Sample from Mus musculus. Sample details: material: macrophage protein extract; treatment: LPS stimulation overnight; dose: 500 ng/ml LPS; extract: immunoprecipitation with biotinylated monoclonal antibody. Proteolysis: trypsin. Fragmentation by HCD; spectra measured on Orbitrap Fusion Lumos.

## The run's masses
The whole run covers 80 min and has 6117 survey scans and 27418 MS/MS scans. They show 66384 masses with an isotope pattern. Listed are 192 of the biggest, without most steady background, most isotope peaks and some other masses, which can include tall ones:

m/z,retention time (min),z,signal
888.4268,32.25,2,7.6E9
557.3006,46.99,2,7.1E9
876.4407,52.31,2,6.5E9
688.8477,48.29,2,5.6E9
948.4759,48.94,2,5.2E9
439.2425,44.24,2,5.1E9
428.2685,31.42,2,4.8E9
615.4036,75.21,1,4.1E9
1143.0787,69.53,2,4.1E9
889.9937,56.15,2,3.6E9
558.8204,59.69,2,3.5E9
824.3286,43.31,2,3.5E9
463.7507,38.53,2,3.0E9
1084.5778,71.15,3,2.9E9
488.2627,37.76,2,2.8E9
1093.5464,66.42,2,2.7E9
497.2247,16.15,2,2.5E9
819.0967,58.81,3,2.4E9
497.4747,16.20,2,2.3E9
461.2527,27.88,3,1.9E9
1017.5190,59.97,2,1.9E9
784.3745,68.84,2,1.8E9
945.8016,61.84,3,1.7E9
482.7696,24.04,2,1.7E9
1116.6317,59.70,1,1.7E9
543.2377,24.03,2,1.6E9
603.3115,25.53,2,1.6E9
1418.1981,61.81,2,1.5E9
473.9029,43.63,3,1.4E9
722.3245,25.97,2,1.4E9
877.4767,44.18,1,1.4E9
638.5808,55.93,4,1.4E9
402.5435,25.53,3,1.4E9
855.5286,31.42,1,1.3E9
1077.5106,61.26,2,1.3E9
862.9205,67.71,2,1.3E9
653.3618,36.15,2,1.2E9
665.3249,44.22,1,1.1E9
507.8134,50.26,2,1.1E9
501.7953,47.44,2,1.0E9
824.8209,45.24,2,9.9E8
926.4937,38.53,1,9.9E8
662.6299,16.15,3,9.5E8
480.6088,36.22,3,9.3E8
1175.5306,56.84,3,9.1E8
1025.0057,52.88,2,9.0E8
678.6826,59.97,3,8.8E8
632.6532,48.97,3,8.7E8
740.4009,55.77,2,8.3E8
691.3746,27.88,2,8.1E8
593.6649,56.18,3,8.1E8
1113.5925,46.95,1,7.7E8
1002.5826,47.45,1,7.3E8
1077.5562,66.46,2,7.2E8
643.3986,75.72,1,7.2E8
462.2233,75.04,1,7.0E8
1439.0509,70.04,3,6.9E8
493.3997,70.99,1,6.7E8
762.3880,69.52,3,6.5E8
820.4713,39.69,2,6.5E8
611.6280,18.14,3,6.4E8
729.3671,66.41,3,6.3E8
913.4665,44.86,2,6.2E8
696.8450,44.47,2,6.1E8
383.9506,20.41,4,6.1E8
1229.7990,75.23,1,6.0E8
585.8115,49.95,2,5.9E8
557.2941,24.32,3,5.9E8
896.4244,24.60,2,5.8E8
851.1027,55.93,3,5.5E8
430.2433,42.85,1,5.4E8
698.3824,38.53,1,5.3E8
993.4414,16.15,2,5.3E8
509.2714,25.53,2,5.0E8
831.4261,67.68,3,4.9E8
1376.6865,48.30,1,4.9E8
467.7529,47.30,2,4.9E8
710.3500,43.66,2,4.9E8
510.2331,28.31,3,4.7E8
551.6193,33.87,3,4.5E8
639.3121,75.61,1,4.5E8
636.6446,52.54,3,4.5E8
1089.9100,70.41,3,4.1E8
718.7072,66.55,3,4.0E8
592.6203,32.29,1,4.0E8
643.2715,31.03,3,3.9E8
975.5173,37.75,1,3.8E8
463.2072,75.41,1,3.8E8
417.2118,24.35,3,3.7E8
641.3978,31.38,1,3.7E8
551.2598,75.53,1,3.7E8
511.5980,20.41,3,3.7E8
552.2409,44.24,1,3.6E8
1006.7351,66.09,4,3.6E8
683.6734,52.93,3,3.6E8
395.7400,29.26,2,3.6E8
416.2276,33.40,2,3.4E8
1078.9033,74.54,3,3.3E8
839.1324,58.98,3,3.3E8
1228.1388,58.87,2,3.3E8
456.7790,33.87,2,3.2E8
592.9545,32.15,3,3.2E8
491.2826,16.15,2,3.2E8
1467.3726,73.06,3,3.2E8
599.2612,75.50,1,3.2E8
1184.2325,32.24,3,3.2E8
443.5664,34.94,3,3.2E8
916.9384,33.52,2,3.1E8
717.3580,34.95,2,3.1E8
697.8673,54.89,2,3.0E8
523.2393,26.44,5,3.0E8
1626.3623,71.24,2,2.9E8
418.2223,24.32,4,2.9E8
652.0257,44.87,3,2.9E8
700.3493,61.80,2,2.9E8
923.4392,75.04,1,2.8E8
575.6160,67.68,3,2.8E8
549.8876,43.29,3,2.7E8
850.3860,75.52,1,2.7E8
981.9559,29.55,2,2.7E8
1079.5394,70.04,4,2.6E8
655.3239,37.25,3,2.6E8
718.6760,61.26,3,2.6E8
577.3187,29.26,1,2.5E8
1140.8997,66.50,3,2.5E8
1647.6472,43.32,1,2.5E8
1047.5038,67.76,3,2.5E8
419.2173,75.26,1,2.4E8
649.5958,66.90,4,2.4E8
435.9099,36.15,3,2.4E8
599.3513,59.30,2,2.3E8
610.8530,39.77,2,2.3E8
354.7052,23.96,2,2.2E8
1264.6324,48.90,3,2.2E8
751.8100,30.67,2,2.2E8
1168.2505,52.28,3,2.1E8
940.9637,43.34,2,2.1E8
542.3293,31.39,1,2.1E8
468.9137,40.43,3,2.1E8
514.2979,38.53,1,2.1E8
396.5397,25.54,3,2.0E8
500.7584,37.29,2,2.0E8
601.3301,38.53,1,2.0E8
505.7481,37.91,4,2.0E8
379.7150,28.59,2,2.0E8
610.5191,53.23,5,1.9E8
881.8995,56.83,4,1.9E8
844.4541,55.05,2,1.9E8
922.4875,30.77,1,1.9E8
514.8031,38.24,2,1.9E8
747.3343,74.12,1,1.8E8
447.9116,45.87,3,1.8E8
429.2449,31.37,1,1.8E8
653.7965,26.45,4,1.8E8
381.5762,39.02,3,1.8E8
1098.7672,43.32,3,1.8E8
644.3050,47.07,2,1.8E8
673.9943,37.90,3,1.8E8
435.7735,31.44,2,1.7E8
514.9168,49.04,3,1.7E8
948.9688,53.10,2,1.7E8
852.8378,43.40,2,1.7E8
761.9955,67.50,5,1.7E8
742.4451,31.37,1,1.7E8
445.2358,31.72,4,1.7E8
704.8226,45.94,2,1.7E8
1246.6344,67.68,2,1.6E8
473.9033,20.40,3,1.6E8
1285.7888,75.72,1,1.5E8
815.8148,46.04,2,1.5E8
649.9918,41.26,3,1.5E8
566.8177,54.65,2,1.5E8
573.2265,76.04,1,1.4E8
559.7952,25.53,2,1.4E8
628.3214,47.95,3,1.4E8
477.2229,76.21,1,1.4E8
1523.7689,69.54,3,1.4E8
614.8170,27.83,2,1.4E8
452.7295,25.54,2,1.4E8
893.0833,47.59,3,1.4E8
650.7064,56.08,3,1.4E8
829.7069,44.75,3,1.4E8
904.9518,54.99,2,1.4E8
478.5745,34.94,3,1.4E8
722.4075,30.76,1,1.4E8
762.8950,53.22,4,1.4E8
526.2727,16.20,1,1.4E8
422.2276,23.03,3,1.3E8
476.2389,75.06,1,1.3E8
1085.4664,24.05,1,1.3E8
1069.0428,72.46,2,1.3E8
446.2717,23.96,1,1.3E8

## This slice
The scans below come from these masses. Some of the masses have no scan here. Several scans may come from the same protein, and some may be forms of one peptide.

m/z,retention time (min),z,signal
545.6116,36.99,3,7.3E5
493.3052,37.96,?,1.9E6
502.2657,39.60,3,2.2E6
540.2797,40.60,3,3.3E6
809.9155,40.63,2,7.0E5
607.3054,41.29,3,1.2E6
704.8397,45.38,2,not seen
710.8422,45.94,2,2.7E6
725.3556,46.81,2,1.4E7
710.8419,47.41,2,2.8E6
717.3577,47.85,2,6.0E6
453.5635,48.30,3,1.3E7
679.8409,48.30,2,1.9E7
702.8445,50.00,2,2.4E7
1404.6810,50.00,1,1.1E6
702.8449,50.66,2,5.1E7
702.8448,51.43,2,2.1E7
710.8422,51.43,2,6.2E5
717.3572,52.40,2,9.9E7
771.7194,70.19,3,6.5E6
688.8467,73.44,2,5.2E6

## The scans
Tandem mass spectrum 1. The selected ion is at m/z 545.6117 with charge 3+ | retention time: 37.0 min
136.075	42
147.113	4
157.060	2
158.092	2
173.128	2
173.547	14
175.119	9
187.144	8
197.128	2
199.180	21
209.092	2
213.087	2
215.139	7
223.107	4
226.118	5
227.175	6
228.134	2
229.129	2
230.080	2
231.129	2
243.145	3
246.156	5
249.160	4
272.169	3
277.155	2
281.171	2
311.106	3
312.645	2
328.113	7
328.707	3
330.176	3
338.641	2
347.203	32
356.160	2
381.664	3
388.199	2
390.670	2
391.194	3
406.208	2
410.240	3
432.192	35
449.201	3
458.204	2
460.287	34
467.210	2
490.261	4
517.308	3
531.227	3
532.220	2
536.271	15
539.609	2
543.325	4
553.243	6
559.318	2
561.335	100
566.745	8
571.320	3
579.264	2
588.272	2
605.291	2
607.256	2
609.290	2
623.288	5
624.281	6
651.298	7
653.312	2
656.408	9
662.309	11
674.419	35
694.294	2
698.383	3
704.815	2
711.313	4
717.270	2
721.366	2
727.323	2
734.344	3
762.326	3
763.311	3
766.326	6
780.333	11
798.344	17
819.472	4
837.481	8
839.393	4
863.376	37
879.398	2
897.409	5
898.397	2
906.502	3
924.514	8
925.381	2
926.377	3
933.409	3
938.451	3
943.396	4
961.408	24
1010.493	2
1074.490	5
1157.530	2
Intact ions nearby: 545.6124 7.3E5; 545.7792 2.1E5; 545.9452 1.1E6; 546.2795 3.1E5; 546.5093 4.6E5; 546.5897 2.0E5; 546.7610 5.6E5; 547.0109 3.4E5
Possible identities: {"NKYM[Oxidation]ASSYLTLTAR": 0.99}
Protein: Ig lambda-1 chain C region (P01843)
Matched peaks:
175.119 → y1
246.156 → y2
347.203 → y3
460.287 → y4
561.335 → y5
281.171 → y5++
674.419 → y6
837.481 → y7
924.514 → y8
243.145 → b2
406.208 → b3
553.243 → b4
624.281 → b5
312.645 → b5++
711.313 → b6
356.160 → b6++
798.344 → b7
961.408 → b8
1074.490 → b9
588.272 → b10++
158.092 → y1-NH3
229.129 → y2-NH3
330.176 → y3-NH3
543.325 → y5-H2O
272.169 → y5-H2O++
656.408 → y6-H2O
328.707 → y6-H2O++
819.472 → y7-H2O
410.240 → y7-H2O++
906.502 → y8-H2O
226.118 → b2-NH3
388.199 → b3-H2O
607.256 → b5-NH3
734.344 → b7-CH4SO
780.333 → b7-H2O
390.670 → b7-H2O++
897.409 → b8-CH4SO
943.396 → b8-H2O
1010.493 → b9-CH4SO
1157.530 → b10-H2O
579.264 → b10-H2O++
933.409 → a8
539.609 → precursor-H2O+++
187.144 → internal LT-CO
197.128 → internal LT-H2O
215.139 → internal LT
249.160 → internal YL-CO
277.155 → internal YL
311.106 → internal YM[Oxidation]
136.075 → immonium Y

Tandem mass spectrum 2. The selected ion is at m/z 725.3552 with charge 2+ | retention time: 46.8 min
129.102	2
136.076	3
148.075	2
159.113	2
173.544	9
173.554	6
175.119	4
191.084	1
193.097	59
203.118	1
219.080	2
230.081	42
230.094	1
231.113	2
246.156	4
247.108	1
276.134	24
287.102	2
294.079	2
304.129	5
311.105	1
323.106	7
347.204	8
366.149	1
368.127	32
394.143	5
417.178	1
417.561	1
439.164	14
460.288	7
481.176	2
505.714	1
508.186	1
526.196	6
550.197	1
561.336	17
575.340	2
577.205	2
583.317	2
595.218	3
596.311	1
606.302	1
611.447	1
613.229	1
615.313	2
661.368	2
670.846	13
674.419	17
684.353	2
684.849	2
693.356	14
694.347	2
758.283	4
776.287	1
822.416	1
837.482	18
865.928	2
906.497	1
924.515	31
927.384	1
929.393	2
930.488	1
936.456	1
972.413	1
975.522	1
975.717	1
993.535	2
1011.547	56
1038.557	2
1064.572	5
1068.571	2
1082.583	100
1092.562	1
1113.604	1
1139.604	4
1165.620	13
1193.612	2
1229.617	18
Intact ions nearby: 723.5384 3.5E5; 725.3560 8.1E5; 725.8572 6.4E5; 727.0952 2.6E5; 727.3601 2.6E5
Against scan 1, the neutral mass is about 185.12 Da lighter. Recurring here: scan 1's y1, y2, y3, y4, y5, y6, y7 and y8. Shifted by that mass: that scan's b4 to 368.127 (b2 here), b5 to 439.164 (b3 here), b6 to 526.196 (b4 here), b7 to 613.229 (b5 here), b8 to 776.287 (b6 here).
Possible identities: {"[Carbamidomethyl]-YM[Oxidation]ASSYLTLTAR": 0.85}
Protein: Ig lambda-1 chain C region (P01843)
Matched peaks:
175.119 → y1
246.156 → y2
347.204 → y3
460.288 → y4
561.336 → y5
674.419 → y6
837.482 → y7
924.515 → y8
1011.547 → y9
1082.583 → y10
1229.617 → y11
615.313 → y11++
368.127 → b2
439.164 → b3
526.196 → b4
613.229 → b5
776.287 → b6
906.497 → y8-H2O
993.535 → y9-H2O
1064.572 → y10-H2O
1165.620 → y11-CH4SO
583.317 → y11-CH4SO++
606.302 → y11-H2O++
304.129 → b2-CH4SO
508.186 → b4-H2O
595.218 → b5-H2O
758.283 → b6-H2O
972.413 → b8-H2O
193.097 → a1
693.356 → precursor-CH4SO++
191.084 → internal M[Oxidation]A-CO
219.080 → internal M[Oxidation]A
136.076 → immonium Y

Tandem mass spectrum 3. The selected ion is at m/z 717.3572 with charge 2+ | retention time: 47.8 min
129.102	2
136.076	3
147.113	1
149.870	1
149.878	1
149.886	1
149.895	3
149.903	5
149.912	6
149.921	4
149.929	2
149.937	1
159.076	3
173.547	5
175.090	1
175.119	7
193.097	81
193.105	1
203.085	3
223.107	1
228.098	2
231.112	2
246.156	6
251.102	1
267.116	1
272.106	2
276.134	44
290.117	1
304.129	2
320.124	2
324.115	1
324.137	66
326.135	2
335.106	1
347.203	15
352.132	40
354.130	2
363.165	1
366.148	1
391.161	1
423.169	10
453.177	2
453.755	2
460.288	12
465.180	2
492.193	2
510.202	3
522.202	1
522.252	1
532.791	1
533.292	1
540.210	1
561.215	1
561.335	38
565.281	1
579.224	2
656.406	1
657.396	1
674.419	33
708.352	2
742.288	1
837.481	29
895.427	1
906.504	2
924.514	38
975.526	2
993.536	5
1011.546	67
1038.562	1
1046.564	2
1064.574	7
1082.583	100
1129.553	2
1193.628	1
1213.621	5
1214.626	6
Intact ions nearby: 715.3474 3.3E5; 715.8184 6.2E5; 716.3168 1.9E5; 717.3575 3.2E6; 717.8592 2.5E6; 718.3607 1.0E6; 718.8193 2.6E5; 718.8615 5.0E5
Compared with scan 2, this peptide measures about 16.00 Da lighter. Recurring here: that scan's y3, y4, y5, y6, y7, y8, y9 and y10. Moved by the same mass: that scan's b2 to 352.132, b3 to 423.169, b4 to 510.202, y11 to 1213.621.
Possible identities: {"[Carbamidomethyl]-YMASSYLTLTAR": 0.80}
Protein: Ig lambda-1 chain C region (P01843), if the peptide is right
Matched peaks:
175.119 → y1
246.156 → y2
347.203 → y3
460.288 → y4
561.335 → y5
674.419 → y6
837.481 → y7
924.514 → y8
1011.546 → y9
1082.583 → y10
1213.621 → y11
352.132 → b2
423.169 → b3
510.202 → b4
656.406 → y6-H2O
657.396 → y6-NH3
906.504 → y8-H2O
453.755 → y8-H2O++
993.536 → y9-H2O
1064.574 → y10-H2O
532.791 → y10-H2O++
492.193 → b4-H2O
579.224 → b5-H2O
742.288 → b6-H2O
193.097 → a1
324.137 → a2
708.352 → precursor-H2O++
159.076 → internal AS
175.090 → internal MA-CO
203.085 → internal MA
223.107 → internal SY-CO
251.102 → internal SY
272.106 → internal MAS-H2O
290.117 → internal MAS
136.076 → immonium Y
533.292 → y10-H2O++ isotope
1214.626 → y11 isotope

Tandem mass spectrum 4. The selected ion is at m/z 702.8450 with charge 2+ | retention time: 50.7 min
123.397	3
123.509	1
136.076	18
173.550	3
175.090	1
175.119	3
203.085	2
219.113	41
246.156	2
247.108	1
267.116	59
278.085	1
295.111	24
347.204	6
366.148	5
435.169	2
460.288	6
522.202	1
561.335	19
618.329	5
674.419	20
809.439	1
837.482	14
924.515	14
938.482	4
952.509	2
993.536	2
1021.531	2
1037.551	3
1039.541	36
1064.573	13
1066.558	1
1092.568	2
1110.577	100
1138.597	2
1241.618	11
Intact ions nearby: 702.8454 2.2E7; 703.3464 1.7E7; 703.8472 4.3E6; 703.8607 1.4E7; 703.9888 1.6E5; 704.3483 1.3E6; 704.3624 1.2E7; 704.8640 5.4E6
Compared with scan 2, this peptide measures about 45.02 Da lighter. The peaks in common include scan 2's y1, y2, y3, y4, y5, y6 and y7.
Possible identities: {"YMASS[Formyl]YLTLTAR": 0.70, "YMAS[Formyl]SYLTLTAR": 0.20}
Too few site-determining ions to place the modification firmly.
Protein: Ig lambda-1 chain C region (P01843)
Matched peaks (first sequence):
175.119 → y1
246.156 → y2
347.204 → y3
460.288 → y4
561.335 → y5
674.419 → y6
837.482 → y7
952.509 → y8
1039.541 → y9
1110.577 → y10
1241.618 → y11
295.111 → b2
366.148 → b3
1021.531 → y9-H2O
1092.568 → y10-H2O
435.169 → b4-H2O
267.116 → a2
175.090 → internal MA-CO
203.085 → internal MA
136.076 → immonium Y

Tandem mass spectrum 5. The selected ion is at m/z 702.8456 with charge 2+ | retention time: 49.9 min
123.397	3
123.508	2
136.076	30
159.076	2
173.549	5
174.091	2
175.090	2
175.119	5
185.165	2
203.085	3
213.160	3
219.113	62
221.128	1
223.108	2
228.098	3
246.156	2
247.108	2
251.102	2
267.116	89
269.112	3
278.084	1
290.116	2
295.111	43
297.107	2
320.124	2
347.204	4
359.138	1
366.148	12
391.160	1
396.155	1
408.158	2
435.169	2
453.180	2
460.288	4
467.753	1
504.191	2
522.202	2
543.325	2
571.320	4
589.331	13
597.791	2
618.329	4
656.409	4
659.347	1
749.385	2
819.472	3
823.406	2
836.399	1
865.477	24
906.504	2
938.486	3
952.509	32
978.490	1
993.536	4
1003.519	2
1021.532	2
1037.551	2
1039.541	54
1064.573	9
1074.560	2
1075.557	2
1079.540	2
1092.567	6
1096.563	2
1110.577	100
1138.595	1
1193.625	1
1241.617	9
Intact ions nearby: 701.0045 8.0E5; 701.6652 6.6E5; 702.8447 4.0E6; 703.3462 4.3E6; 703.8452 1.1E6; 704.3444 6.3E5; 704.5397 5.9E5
Relative to scan 2, this peptide measures about 45.02 Da lighter. The peaks in common include that scan's y1, y2, y3 and y4.
Possible identities: {"YMASSYLT[Formyl]LTAR": 0.90}
Protein: Ig lambda-1 chain C region (P01843)
Matched peaks:
175.119 → y1
246.156 → y2
347.204 → y3
460.288 → y4
589.331 → y5
865.477 → y7
952.509 → y8
1039.541 → y9
1110.577 → y10
1241.617 → y11
295.111 → b2
366.148 → b3
453.180 → b4
571.320 → y5-H2O
467.753 → y8-H2O++
1021.532 → y9-H2O
1092.567 → y10-H2O
435.169 → b4-H2O
522.202 → b5-H2O
267.116 → a2
159.076 → internal AS
175.090 → internal MA-CO
203.085 → internal MA
223.108 → internal SY-CO
251.102 → internal SY
290.116 → internal MAS
136.076 → immonium Y

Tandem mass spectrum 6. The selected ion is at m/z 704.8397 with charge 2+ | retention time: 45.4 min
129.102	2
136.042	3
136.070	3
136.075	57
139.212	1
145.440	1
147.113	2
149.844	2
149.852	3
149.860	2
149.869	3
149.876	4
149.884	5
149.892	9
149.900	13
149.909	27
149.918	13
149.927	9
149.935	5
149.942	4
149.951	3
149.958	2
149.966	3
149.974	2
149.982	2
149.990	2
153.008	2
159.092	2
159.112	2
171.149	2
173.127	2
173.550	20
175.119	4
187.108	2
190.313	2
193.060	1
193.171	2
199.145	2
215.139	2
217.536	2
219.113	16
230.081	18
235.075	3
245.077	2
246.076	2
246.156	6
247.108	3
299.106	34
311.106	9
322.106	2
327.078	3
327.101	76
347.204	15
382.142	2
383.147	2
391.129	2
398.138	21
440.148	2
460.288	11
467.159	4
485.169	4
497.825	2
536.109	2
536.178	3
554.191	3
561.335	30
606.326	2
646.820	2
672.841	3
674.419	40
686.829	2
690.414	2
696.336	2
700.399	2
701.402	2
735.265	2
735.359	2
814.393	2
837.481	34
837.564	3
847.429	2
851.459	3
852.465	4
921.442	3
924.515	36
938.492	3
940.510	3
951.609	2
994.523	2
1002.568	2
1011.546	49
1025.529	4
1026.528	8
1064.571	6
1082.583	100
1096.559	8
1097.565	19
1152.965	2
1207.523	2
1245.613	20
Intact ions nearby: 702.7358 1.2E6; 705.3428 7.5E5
Relative to scan 5, this peptide measures about 3.99 Da heavier. Recurring here: that scan's y1, y2, y3 and y4. Moved by the same mass: scan 5's y11 to 1245.613.
Possible identities: {"YM[Dioxidation]ASSYLTLTAR": 0.90}
Protein: Ig lambda-1 chain C region (P01843)
Matched peaks:
175.119 → y1
246.156 → y2
347.204 → y3
460.288 → y4
561.335 → y5
674.419 → y6
837.481 → y7
924.515 → y8
1011.546 → y9
1082.583 → y10
1245.613 → y11
327.101 → b2
398.138 → b3
485.169 → b4
735.265 → b6
994.523 → y9-NH3
1064.571 → y10-H2O
467.159 → b4-H2O
554.191 → b5-H2O
299.106 → a2
215.139 → internal LT
235.075 → internal M[Dioxidation]A
322.106 → internal M[Dioxidation]AS
136.075 → immonium Y

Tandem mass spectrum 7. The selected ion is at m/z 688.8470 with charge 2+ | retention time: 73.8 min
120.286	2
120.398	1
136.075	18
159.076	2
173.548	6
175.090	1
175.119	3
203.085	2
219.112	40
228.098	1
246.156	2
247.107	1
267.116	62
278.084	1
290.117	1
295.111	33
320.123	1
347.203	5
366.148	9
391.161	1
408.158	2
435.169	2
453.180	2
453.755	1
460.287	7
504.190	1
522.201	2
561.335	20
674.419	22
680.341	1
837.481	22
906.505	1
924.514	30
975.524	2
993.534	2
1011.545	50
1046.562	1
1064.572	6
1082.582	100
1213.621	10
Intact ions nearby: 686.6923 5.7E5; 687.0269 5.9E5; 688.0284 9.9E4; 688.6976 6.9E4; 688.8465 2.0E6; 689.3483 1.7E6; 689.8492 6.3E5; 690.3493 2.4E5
Relative to scan 5, the neutral mass is about 28.00 Da lighter. The peaks in common include scan 5's b2, b3, b4, y1, y2, y3 and y4. Shifted by that mass: scan 5's y5 to 561.335, y7 to 837.481, y8 to 924.514, y9 to 1011.545, y10 to 1082.582.
Possible identities: {"YMASSYLTLTAR": 0.99}
Protein: Ig lambda-1 chain C region (P01843)
Matched peaks:
175.119 → y1
246.156 → y2
347.203 → y3
460.287 → y4
561.335 → y5
674.419 → y6
837.481 → y7
924.514 → y8
1011.545 → y9
1082.582 → y10
1213.621 → y11
295.111 → b2
366.148 → b3
453.180 → b4
906.505 → y8-H2O
453.755 → y8-H2O++
993.534 → y9-H2O
1064.572 → y10-H2O
435.169 → b4-H2O
522.201 → b5-H2O
267.116 → a2
159.076 → internal AS
175.090 → internal MA-CO
203.085 → internal MA
290.117 → internal MAS
136.075 → immonium Y

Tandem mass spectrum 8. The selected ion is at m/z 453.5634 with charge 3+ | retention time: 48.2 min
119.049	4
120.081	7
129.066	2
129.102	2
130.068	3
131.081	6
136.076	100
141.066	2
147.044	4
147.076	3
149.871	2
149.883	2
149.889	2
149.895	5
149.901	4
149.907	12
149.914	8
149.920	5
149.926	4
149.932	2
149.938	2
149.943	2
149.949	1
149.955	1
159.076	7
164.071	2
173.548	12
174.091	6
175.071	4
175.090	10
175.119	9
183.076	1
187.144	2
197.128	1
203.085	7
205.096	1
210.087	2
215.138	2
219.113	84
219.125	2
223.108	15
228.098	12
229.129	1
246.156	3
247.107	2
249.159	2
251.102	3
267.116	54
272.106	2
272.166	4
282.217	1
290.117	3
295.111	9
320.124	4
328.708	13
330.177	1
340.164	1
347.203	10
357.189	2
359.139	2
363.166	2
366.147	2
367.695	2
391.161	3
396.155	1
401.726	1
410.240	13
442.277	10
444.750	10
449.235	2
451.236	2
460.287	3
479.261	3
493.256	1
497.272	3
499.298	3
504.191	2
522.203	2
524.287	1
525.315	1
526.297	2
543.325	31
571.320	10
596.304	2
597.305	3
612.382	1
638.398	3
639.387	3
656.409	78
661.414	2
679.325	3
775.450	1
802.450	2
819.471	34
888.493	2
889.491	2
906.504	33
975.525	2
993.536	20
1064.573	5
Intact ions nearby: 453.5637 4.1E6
Relative to scan 7, the neutral mass is about 18.01 Da lighter. The peaks in common include scan 7's b2, b3, y1, y2, y3 and y4. Shifted by that mass: that scan's y5 to 543.325, y6 to 656.409, y7 to 819.471, y8 to 906.504, y9 to 993.536.
Possible identities: {"YMASSYLT[Dehydrated]LTAR": 0.90}
Protein: Ig lambda-1 chain C region (P01843)
Matched peaks:
175.119 → y1
246.156 → y2
347.203 → y3
460.287 → y4
543.325 → y5
272.166 → y5++
656.409 → y6
328.708 → y6++
819.471 → y7
410.240 → y7++
906.504 → y8
993.536 → y9
497.272 → y9++
1064.573 → y10
295.111 → b2
366.147 → b3
229.129 → y2-NH3
330.177 → y3-NH3
442.277 → y4-H2O
525.315 → y5-H2O
526.297 → y5-NH3
638.398 → y6-H2O
639.387 → y6-NH3
802.450 → y7-NH3
401.726 → y7-NH3++
888.493 → y8-H2O
444.750 → y8-H2O++
975.525 → y9-H2O
522.203 → b5-H2O
267.116 → a2
131.081 → internal AS-CO
141.066 → internal AS-H2O
147.076 → internal SS-CO
159.076 → internal AS
175.071 → internal SS
175.090 → internal MA-CO
187.144 → internal LT-CO
197.128 → internal LT[Dehydrated]
203.085 → internal MA
215.138 → internal LT
223.108 → internal SY-CO
251.102 → internal SY
272.106 → internal MAS-H2O
290.117 → internal MAS
136.076 → immonium Y

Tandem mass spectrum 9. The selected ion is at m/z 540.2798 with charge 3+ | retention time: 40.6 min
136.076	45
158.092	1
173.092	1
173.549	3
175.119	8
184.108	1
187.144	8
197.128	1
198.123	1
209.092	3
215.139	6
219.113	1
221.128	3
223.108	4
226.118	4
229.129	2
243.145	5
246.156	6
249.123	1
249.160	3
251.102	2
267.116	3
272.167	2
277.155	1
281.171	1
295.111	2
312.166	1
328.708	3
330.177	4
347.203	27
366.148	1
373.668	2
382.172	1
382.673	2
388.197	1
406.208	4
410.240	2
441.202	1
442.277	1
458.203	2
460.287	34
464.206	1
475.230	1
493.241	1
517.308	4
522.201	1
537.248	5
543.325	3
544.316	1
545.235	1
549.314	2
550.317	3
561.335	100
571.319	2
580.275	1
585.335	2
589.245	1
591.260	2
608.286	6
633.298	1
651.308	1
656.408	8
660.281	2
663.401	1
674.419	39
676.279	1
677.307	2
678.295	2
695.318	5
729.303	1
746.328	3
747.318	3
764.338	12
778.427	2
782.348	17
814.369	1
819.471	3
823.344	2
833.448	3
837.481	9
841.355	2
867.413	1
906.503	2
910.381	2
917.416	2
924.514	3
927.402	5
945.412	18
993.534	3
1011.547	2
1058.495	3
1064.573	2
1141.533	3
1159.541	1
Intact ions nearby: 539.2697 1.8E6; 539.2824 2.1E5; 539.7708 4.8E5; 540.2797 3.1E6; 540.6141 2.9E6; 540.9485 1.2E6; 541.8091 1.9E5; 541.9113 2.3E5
Against scan 1, the neutral mass is about 16.00 Da lighter. Recurring here: that scan's y2, y3, y4, y5, y5++, y6, y7 and y8. Shifted by that mass: that scan's b4 to 537.248, b5 to 608.286, b6 to 695.318, b7 to 782.348, b8 to 945.412.
Possible identities: {"NKYMASSYLTLTAR": 0.99}
Protein: Ig lambda-1 chain C region (P01843)
Matched peaks:
175.119 → y1
246.156 → y2
347.203 → y3
460.287 → y4
561.335 → y5
281.171 → y5++
674.419 → y6
837.481 → y7
924.514 → y8
1011.547 → y9
243.145 → b2
406.208 → b3
537.248 → b4
608.286 → b5
695.318 → b6
782.348 → b7
945.412 → b8
1058.495 → b9
1159.541 → b10
580.275 → b10++
158.092 → y1-NH3
229.129 → y2-NH3
330.177 → y3-NH3
442.277 → y4-H2O
543.325 → y5-H2O
272.167 → y5-H2O++
656.408 → y6-H2O
328.708 → y6-H2O++
819.471 → y7-H2O
410.240 → y7-H2O++
906.503 → y8-H2O
993.534 → y9-H2O
1064.573 → y10-H2O
226.118 → b2-NH3
388.197 → b3-H2O
591.260 → b5-NH3
677.307 → b6-H2O
678.295 → b6-NH3
764.338 → b7-H2O
382.673 → b7-H2O++
927.402 → b8-H2O
464.206 → b8-H2O++
1141.533 → b10-H2O
917.416 → a8
173.092 → internal TA
187.144 → internal LT-CO
197.128 → internal LT-H2O
215.139 → internal LT
223.108 → internal SY-CO
249.160 → internal YL-CO
251.102 → internal SY
267.116 → internal YM-CO
277.155 → internal YL
295.111 → internal YM
366.148 → internal YMA
136.076 → immonium Y

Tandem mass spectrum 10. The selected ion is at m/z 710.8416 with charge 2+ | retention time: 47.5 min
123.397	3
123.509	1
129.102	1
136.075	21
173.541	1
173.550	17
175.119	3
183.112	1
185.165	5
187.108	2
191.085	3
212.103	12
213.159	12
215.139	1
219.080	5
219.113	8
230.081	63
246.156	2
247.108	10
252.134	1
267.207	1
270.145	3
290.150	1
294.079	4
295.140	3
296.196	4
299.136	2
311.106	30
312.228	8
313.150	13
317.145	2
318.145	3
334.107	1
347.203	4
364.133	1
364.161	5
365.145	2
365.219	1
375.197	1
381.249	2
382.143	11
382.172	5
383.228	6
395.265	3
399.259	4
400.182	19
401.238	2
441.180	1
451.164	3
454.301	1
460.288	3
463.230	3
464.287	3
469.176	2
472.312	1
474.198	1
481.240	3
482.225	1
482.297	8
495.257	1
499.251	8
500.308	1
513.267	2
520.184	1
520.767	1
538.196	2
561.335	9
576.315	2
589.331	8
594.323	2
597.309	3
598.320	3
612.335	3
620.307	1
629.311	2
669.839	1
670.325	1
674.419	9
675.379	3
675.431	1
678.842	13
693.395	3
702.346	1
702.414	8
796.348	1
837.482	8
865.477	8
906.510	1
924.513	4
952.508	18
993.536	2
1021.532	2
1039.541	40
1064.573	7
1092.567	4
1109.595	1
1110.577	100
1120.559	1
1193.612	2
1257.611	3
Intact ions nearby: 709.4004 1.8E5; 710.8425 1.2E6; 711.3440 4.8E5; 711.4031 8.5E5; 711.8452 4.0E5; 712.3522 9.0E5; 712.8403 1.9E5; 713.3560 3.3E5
Against scan 5, the neutral mass is about 15.99 Da heavier. Recurring here: scan 5's y2, y3, y4, y5, y7, y8, y9 and y10. Moved by the same mass: that scan's b2 to 311.106, b3 to 382.143, b4 to 469.176, y11 to 1257.611.
Possible identities: {"YM[Oxidation]ASSYLT[Formyl]LTAR": 0.70, "YM[Oxidation]ASS[Formyl]YLTLTAR": 0.10}
Too few site-determining ions to place the modification firmly.
Protein: Ig lambda-1 chain C region (P01843), if the peptide is right
Matched peaks (first sequence):
175.119 → y1
246.156 → y2
347.203 → y3
460.288 → y4
589.331 → y5
702.414 → y6
865.477 → y7
952.508 → y8
1039.541 → y9
1110.577 → y10
1257.611 → y11
629.311 → y11++
311.106 → b2
382.143 → b3
469.176 → b4
1021.532 → y9-H2O
1092.567 → y10-H2O
1193.612 → y11-CH4SO
597.309 → y11-CH4SO++
620.307 → y11-H2O++
247.108 → b2-CH4SO
318.145 → b3-CH4SO
364.133 → b3-H2O
451.164 → b4-H2O
538.196 → b5-H2O
441.180 → a4
678.842 → precursor-CH4SO++
191.085 → internal M[Oxidation]A-CO
215.139 → internal LT
219.080 → internal M[Oxidation]A
136.075 → immonium Y

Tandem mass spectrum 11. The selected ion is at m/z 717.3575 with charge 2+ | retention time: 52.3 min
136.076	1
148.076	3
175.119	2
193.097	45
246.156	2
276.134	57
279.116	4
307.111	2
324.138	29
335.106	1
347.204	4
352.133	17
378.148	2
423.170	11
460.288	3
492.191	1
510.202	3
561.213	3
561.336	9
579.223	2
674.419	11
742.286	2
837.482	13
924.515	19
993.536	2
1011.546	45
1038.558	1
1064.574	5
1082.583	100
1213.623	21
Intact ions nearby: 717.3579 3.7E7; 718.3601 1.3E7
Relative to scan 7, this peptide measures about 57.02 Da heavier. The peaks in common include that scan's y4, y5, y6, y7, y8, y9, y10 and y11. Moved by the same mass: that scan's b2 to 352.133, b3 to 423.170, b4 to 510.202.
Possible identities: {"[Carbamidomethyl]-YMASSYLTLTAR": 0.65}
Protein: Ig lambda-1 chain C region (P01843), if the peptide is right
Matched peaks:
175.119 → y1
246.156 → y2
347.204 → y3
460.288 → y4
561.336 → y5
674.419 → y6
837.482 → y7
924.515 → y8
1011.546 → y9
1082.583 → y10
1213.623 → y11
352.133 → b2
423.170 → b3
510.202 → b4
993.536 → y9-H2O
1064.574 → y10-H2O
492.191 → b4-H2O
579.223 → b5-H2O
742.286 → b6-H2O
193.097 → a1
324.138 → a2
136.076 → immonium Y

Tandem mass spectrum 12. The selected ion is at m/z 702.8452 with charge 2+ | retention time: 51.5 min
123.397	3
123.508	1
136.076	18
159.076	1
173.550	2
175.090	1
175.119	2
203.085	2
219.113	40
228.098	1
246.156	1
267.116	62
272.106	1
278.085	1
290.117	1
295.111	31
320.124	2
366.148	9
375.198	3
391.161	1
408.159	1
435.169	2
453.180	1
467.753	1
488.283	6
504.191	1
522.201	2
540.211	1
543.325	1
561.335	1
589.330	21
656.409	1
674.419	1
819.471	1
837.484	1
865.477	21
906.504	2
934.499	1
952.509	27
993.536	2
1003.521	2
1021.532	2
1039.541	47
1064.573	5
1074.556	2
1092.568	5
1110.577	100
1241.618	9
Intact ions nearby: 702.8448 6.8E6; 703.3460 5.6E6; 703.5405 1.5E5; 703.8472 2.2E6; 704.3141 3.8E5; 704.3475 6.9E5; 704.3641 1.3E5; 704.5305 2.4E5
Possible identities: unassigned

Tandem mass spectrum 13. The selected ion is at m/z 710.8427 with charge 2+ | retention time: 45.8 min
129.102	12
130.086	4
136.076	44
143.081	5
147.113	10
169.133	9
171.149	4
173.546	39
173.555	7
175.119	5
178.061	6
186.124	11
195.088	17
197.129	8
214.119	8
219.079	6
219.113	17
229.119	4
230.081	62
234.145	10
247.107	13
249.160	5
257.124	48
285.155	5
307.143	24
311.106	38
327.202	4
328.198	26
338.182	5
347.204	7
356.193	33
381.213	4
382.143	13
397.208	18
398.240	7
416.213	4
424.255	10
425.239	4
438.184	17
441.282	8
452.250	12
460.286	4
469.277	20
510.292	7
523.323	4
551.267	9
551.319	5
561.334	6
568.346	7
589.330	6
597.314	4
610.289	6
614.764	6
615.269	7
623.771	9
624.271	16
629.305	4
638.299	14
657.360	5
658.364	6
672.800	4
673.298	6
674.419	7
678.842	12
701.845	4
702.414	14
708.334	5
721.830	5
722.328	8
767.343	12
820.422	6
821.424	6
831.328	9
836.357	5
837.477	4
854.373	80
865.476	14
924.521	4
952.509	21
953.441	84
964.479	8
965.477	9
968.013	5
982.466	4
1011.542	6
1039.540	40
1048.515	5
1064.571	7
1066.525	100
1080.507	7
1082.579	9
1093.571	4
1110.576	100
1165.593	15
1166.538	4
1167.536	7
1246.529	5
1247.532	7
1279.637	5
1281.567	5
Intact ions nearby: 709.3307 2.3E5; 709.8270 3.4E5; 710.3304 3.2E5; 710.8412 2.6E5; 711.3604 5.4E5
Relative to scan 5, this peptide measures about 15.99 Da heavier. Shared peaks include that scan's y1, y3, y4, y5, y7, y8, y9 and y10. Shifted by that mass: scan 5's b2 to 311.106, b3 to 382.143.
Possible identities: {"YM[Oxidation]ASSYLT[Formyl]LTAR": 0.85}
Protein: Ig lambda-1 chain C region (P01843)
Matched peaks:
175.119 → y1
347.204 → y3
460.286 → y4
589.330 → y5
702.414 → y6
865.476 → y7
952.509 → y8
1039.540 → y9
1110.576 → y10
629.305 → y11++
311.106 → b2
382.143 → b3
597.314 → y11-CH4SO++
247.107 → b2-CH4SO
678.842 → precursor-CH4SO++
136.076 → immonium Y

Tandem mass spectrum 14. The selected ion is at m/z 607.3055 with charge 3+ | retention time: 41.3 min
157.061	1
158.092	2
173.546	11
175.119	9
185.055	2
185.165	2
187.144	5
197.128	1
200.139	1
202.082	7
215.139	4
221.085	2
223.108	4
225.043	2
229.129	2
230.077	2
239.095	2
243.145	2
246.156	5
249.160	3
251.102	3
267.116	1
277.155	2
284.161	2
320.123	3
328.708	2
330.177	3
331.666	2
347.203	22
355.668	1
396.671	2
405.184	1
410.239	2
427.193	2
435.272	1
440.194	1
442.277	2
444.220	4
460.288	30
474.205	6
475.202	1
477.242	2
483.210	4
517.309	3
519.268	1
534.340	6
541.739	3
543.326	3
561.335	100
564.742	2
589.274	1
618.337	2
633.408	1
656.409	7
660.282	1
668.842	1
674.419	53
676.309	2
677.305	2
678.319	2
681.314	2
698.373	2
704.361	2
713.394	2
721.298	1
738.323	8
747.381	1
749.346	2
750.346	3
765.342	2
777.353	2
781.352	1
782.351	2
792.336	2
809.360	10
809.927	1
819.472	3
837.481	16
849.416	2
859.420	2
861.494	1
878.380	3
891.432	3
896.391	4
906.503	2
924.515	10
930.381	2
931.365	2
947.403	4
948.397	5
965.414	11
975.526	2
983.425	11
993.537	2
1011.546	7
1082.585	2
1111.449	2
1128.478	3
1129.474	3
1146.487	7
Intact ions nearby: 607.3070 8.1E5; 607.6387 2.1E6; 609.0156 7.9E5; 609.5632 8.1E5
Compared with scan 9, the neutral mass is about 201.08 Da heavier. Recurring here: that scan's y2, y3, y4, y5, y6, y7, y8 and y9. Moved by the same mass: that scan's b2 to 444.220 (b4 here), b4 to 738.323 (b6 here), b5 to 809.360 (b7 here), b6 to 896.391 (b8 here), b7 to 983.425 (b9 here).
Possible identities: {"SNNKYMASSYLTLTAR": 0.99}
Protein: Ig lambda-1 chain C region (P01843)
Matched peaks:
175.119 → y1
246.156 → y2
347.203 → y3
460.288 → y4
561.335 → y5
674.419 → y6
837.481 → y7
924.515 → y8
1011.546 → y9
1082.585 → y10
202.082 → b2
444.220 → b4
738.323 → b6
809.360 → b7
405.184 → b7++
896.391 → b8
983.425 → b9
1146.487 → b10
158.092 → y1-NH3
229.129 → y2-NH3
330.177 → y3-NH3
442.277 → y4-H2O
543.326 → y5-H2O
656.409 → y6-H2O
328.708 → y6-H2O++
819.472 → y7-H2O
410.239 → y7-H2O++
906.503 → y8-H2O
993.537 → y9-H2O
185.055 → b2-NH3
427.193 → b4-NH3
589.274 → b5-H2O
721.298 → b6-NH3
792.336 → b7-NH3
396.671 → b7-NH3++
878.380 → b8-H2O
965.414 → b9-H2O
483.210 → b9-H2O++
1128.478 → b10-H2O
564.742 → b10-H2O++
187.144 → internal LT-CO
197.128 → internal LT-H2O
215.139 → internal LT
223.108 → internal SY-CO
243.145 → internal NK
249.160 → internal YL-CO
251.102 → internal SY
277.155 → internal YL
1129.474 → b10-H2O isotope

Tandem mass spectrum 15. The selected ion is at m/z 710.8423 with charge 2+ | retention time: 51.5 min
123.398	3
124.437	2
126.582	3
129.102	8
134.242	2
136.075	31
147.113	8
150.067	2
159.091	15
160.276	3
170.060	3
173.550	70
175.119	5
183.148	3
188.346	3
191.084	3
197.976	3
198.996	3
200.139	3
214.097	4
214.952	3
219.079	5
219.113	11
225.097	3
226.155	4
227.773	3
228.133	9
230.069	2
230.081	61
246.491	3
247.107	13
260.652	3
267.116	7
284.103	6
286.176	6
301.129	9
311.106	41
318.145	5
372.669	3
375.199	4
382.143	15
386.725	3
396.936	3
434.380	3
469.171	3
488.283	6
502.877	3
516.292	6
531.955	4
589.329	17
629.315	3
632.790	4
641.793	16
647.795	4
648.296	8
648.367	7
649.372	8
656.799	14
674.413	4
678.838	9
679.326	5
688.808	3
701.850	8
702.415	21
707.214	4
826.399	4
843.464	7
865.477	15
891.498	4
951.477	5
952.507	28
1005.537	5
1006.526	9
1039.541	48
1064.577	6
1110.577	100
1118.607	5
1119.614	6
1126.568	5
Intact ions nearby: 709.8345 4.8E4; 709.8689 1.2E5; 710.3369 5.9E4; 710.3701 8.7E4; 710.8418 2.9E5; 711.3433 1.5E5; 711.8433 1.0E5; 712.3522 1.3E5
The same precursor as scan 13, but 6 min later. A modification may sit on another residue here, which would move the fragments between the two sites. Shared peaks include that scan's y1, y5, y6, y7, y8, y9, y10 and y11++.
Possible identities: {"YM[Oxidation]ASSYLTLT[Formyl]AR": 0.85}
Protein: Ig lambda-1 chain C region (P01843)
Matched peaks:
175.119 → y1
375.199 → y3
488.283 → y4
589.329 → y5
702.415 → y6
865.477 → y7
952.507 → y8
1039.541 → y9
1110.577 → y10
629.315 → y11++
311.106 → b2
382.143 → b3
469.171 → b4
247.107 → b2-CH4SO
318.145 → b3-CH4SO
678.838 → precursor-CH4SO++
191.084 → internal M[Oxidation]A-CO
219.079 → internal M[Oxidation]A
136.075 → immonium Y

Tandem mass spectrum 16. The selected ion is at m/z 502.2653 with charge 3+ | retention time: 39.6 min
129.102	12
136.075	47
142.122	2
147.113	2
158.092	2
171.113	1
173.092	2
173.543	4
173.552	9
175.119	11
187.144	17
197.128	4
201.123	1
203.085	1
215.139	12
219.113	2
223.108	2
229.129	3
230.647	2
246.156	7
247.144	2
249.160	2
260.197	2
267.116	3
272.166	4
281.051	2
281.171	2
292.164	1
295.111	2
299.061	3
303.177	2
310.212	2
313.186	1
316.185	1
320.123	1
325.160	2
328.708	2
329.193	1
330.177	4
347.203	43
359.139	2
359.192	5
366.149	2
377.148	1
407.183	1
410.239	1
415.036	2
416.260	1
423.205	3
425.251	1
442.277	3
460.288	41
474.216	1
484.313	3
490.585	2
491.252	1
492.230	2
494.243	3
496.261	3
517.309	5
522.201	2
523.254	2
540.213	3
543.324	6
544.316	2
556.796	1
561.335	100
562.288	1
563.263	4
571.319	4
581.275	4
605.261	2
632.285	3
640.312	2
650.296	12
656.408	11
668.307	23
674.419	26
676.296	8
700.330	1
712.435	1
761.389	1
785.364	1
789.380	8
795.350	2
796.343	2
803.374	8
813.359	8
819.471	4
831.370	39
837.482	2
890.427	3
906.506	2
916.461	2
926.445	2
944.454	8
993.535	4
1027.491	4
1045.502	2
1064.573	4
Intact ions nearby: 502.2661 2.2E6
Relative to scan 9, the neutral mass is about 114.04 Da lighter. Shared peaks include scan 9's y1, y2, y3, y4, y5, y5++, y6 and y7. Moved by the same mass: that scan's b3 to 292.164 (b2 here), b4 to 423.205 (b3 here), b5 to 494.243 (b4 here), b6 to 581.275 (b5 here), b7 to 668.307 (b6 here).
Possible identities: {"KYMASSYLTLTAR": 0.99}
Protein: Ig lambda-1 chain C region (P01843)
Matched peaks:
175.119 → y1
246.156 → y2
347.203 → y3
460.288 → y4
230.647 → y4++
561.335 → y5
281.171 → y5++
674.419 → y6
837.482 → y7
292.164 → b2
423.205 → b3
494.243 → b4
581.275 → b5
668.307 → b6
831.370 → b7
944.454 → b8
1045.502 → b9
523.254 → b9++
158.092 → y1-NH3
229.129 → y2-NH3
329.193 → y3-H2O
330.177 → y3-NH3
442.277 → y4-H2O
543.324 → y5-H2O
272.166 → y5-H2O++
656.408 → y6-H2O
328.708 → y6-H2O++
819.471 → y7-H2O
410.239 → y7-H2O++
906.506 → y8-H2O
993.535 → y9-H2O
1064.573 → y10-H2O
563.263 → b5-H2O
650.296 → b6-H2O
813.359 → b7-H2O
407.183 → b7-H2O++
926.445 → b8-H2O
1027.491 → b9-H2O
640.312 → a6
803.374 → a7
916.461 → a8
496.261 → precursor-H2O+++
173.092 → internal TA
187.144 → internal LT-CO
197.128 → internal LT-H2O
203.085 → internal MA
215.139 → internal LT
267.116 → internal YM-CO
295.111 → internal YM
316.185 → internal TLT
366.149 → internal YMA
377.148 → internal MASS
136.075 → immonium Y

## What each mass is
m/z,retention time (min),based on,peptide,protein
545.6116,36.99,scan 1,NKYM[Oxidation]ASSYLTLTAR,Ig lambda-1 chain C region (P01843)
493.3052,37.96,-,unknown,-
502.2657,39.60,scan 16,KYMASSYLTLTAR,Ig lambda-1 chain C region (P01843)
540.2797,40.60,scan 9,NKYMASSYLTLTAR,Ig lambda-1 chain C region (P01843)
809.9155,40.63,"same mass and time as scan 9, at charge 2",NKYMASSYLTLTAR,Ig lambda-1 chain C region (P01843)
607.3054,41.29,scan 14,SNNKYMASSYLTLTAR,Ig lambda-1 chain C region (P01843)
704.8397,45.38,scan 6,YM[Dioxidation]ASSYLTLTAR,Ig lambda-1 chain C region (P01843)
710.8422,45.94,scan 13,YM[Oxidation]ASSYLT[Formyl]LTAR,Ig lambda-1 chain C region (P01843)
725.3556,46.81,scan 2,[Carbamidomethyl]-YM[Oxidation]ASSYLTLTAR,Ig lambda-1 chain C region (P01843)
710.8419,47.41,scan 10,YM[Oxidation]ASSYLT[Formyl]LTAR (uncertain),"Ig lambda-1 chain C region (P01843), if the peptide is right"
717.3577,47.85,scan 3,[Carbamidomethyl]-YMASSYLTLTAR (uncertain),"Ig lambda-1 chain C region (P01843), if the peptide is right"
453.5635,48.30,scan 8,YMASSYLT[Dehydrated]LTAR,Ig lambda-1 chain C region (P01843)
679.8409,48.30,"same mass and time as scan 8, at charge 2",YMASSYLT[Dehydrated]LTAR,Ig lambda-1 chain C region (P01843)
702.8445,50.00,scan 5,YMASSYLT[Formyl]LTAR,Ig lambda-1 chain C region (P01843)
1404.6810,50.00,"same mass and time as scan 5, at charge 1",YMASSYLT[Formyl]LTAR,Ig lambda-1 chain C region (P01843)
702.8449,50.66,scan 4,YMASS[Formyl]YLTLTAR (site uncertain),Ig lambda-1 chain C region (P01843)
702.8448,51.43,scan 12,unknown,-
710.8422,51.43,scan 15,YM[Oxidation]ASSYLTLT[Formyl]AR,Ig lambda-1 chain C region (P01843)
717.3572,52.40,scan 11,[Carbamidomethyl]-YMASSYLTLTAR (uncertain),"Ig lambda-1 chain C region (P01843), if the peptide is right"
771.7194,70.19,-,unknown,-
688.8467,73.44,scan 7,YMASSYLTLTAR,Ig lambda-1 chain C region (P01843)

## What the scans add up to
- Scans 1, 2, 4, 5, 6, 7, 8, 9, 13, 14, 15 and 16: 4 peptides of Ig lambda-1 chain C region (P01843). These scans cover residues 61-76 of its 105 residues. Scans 3, 10 and 11 may belong here too.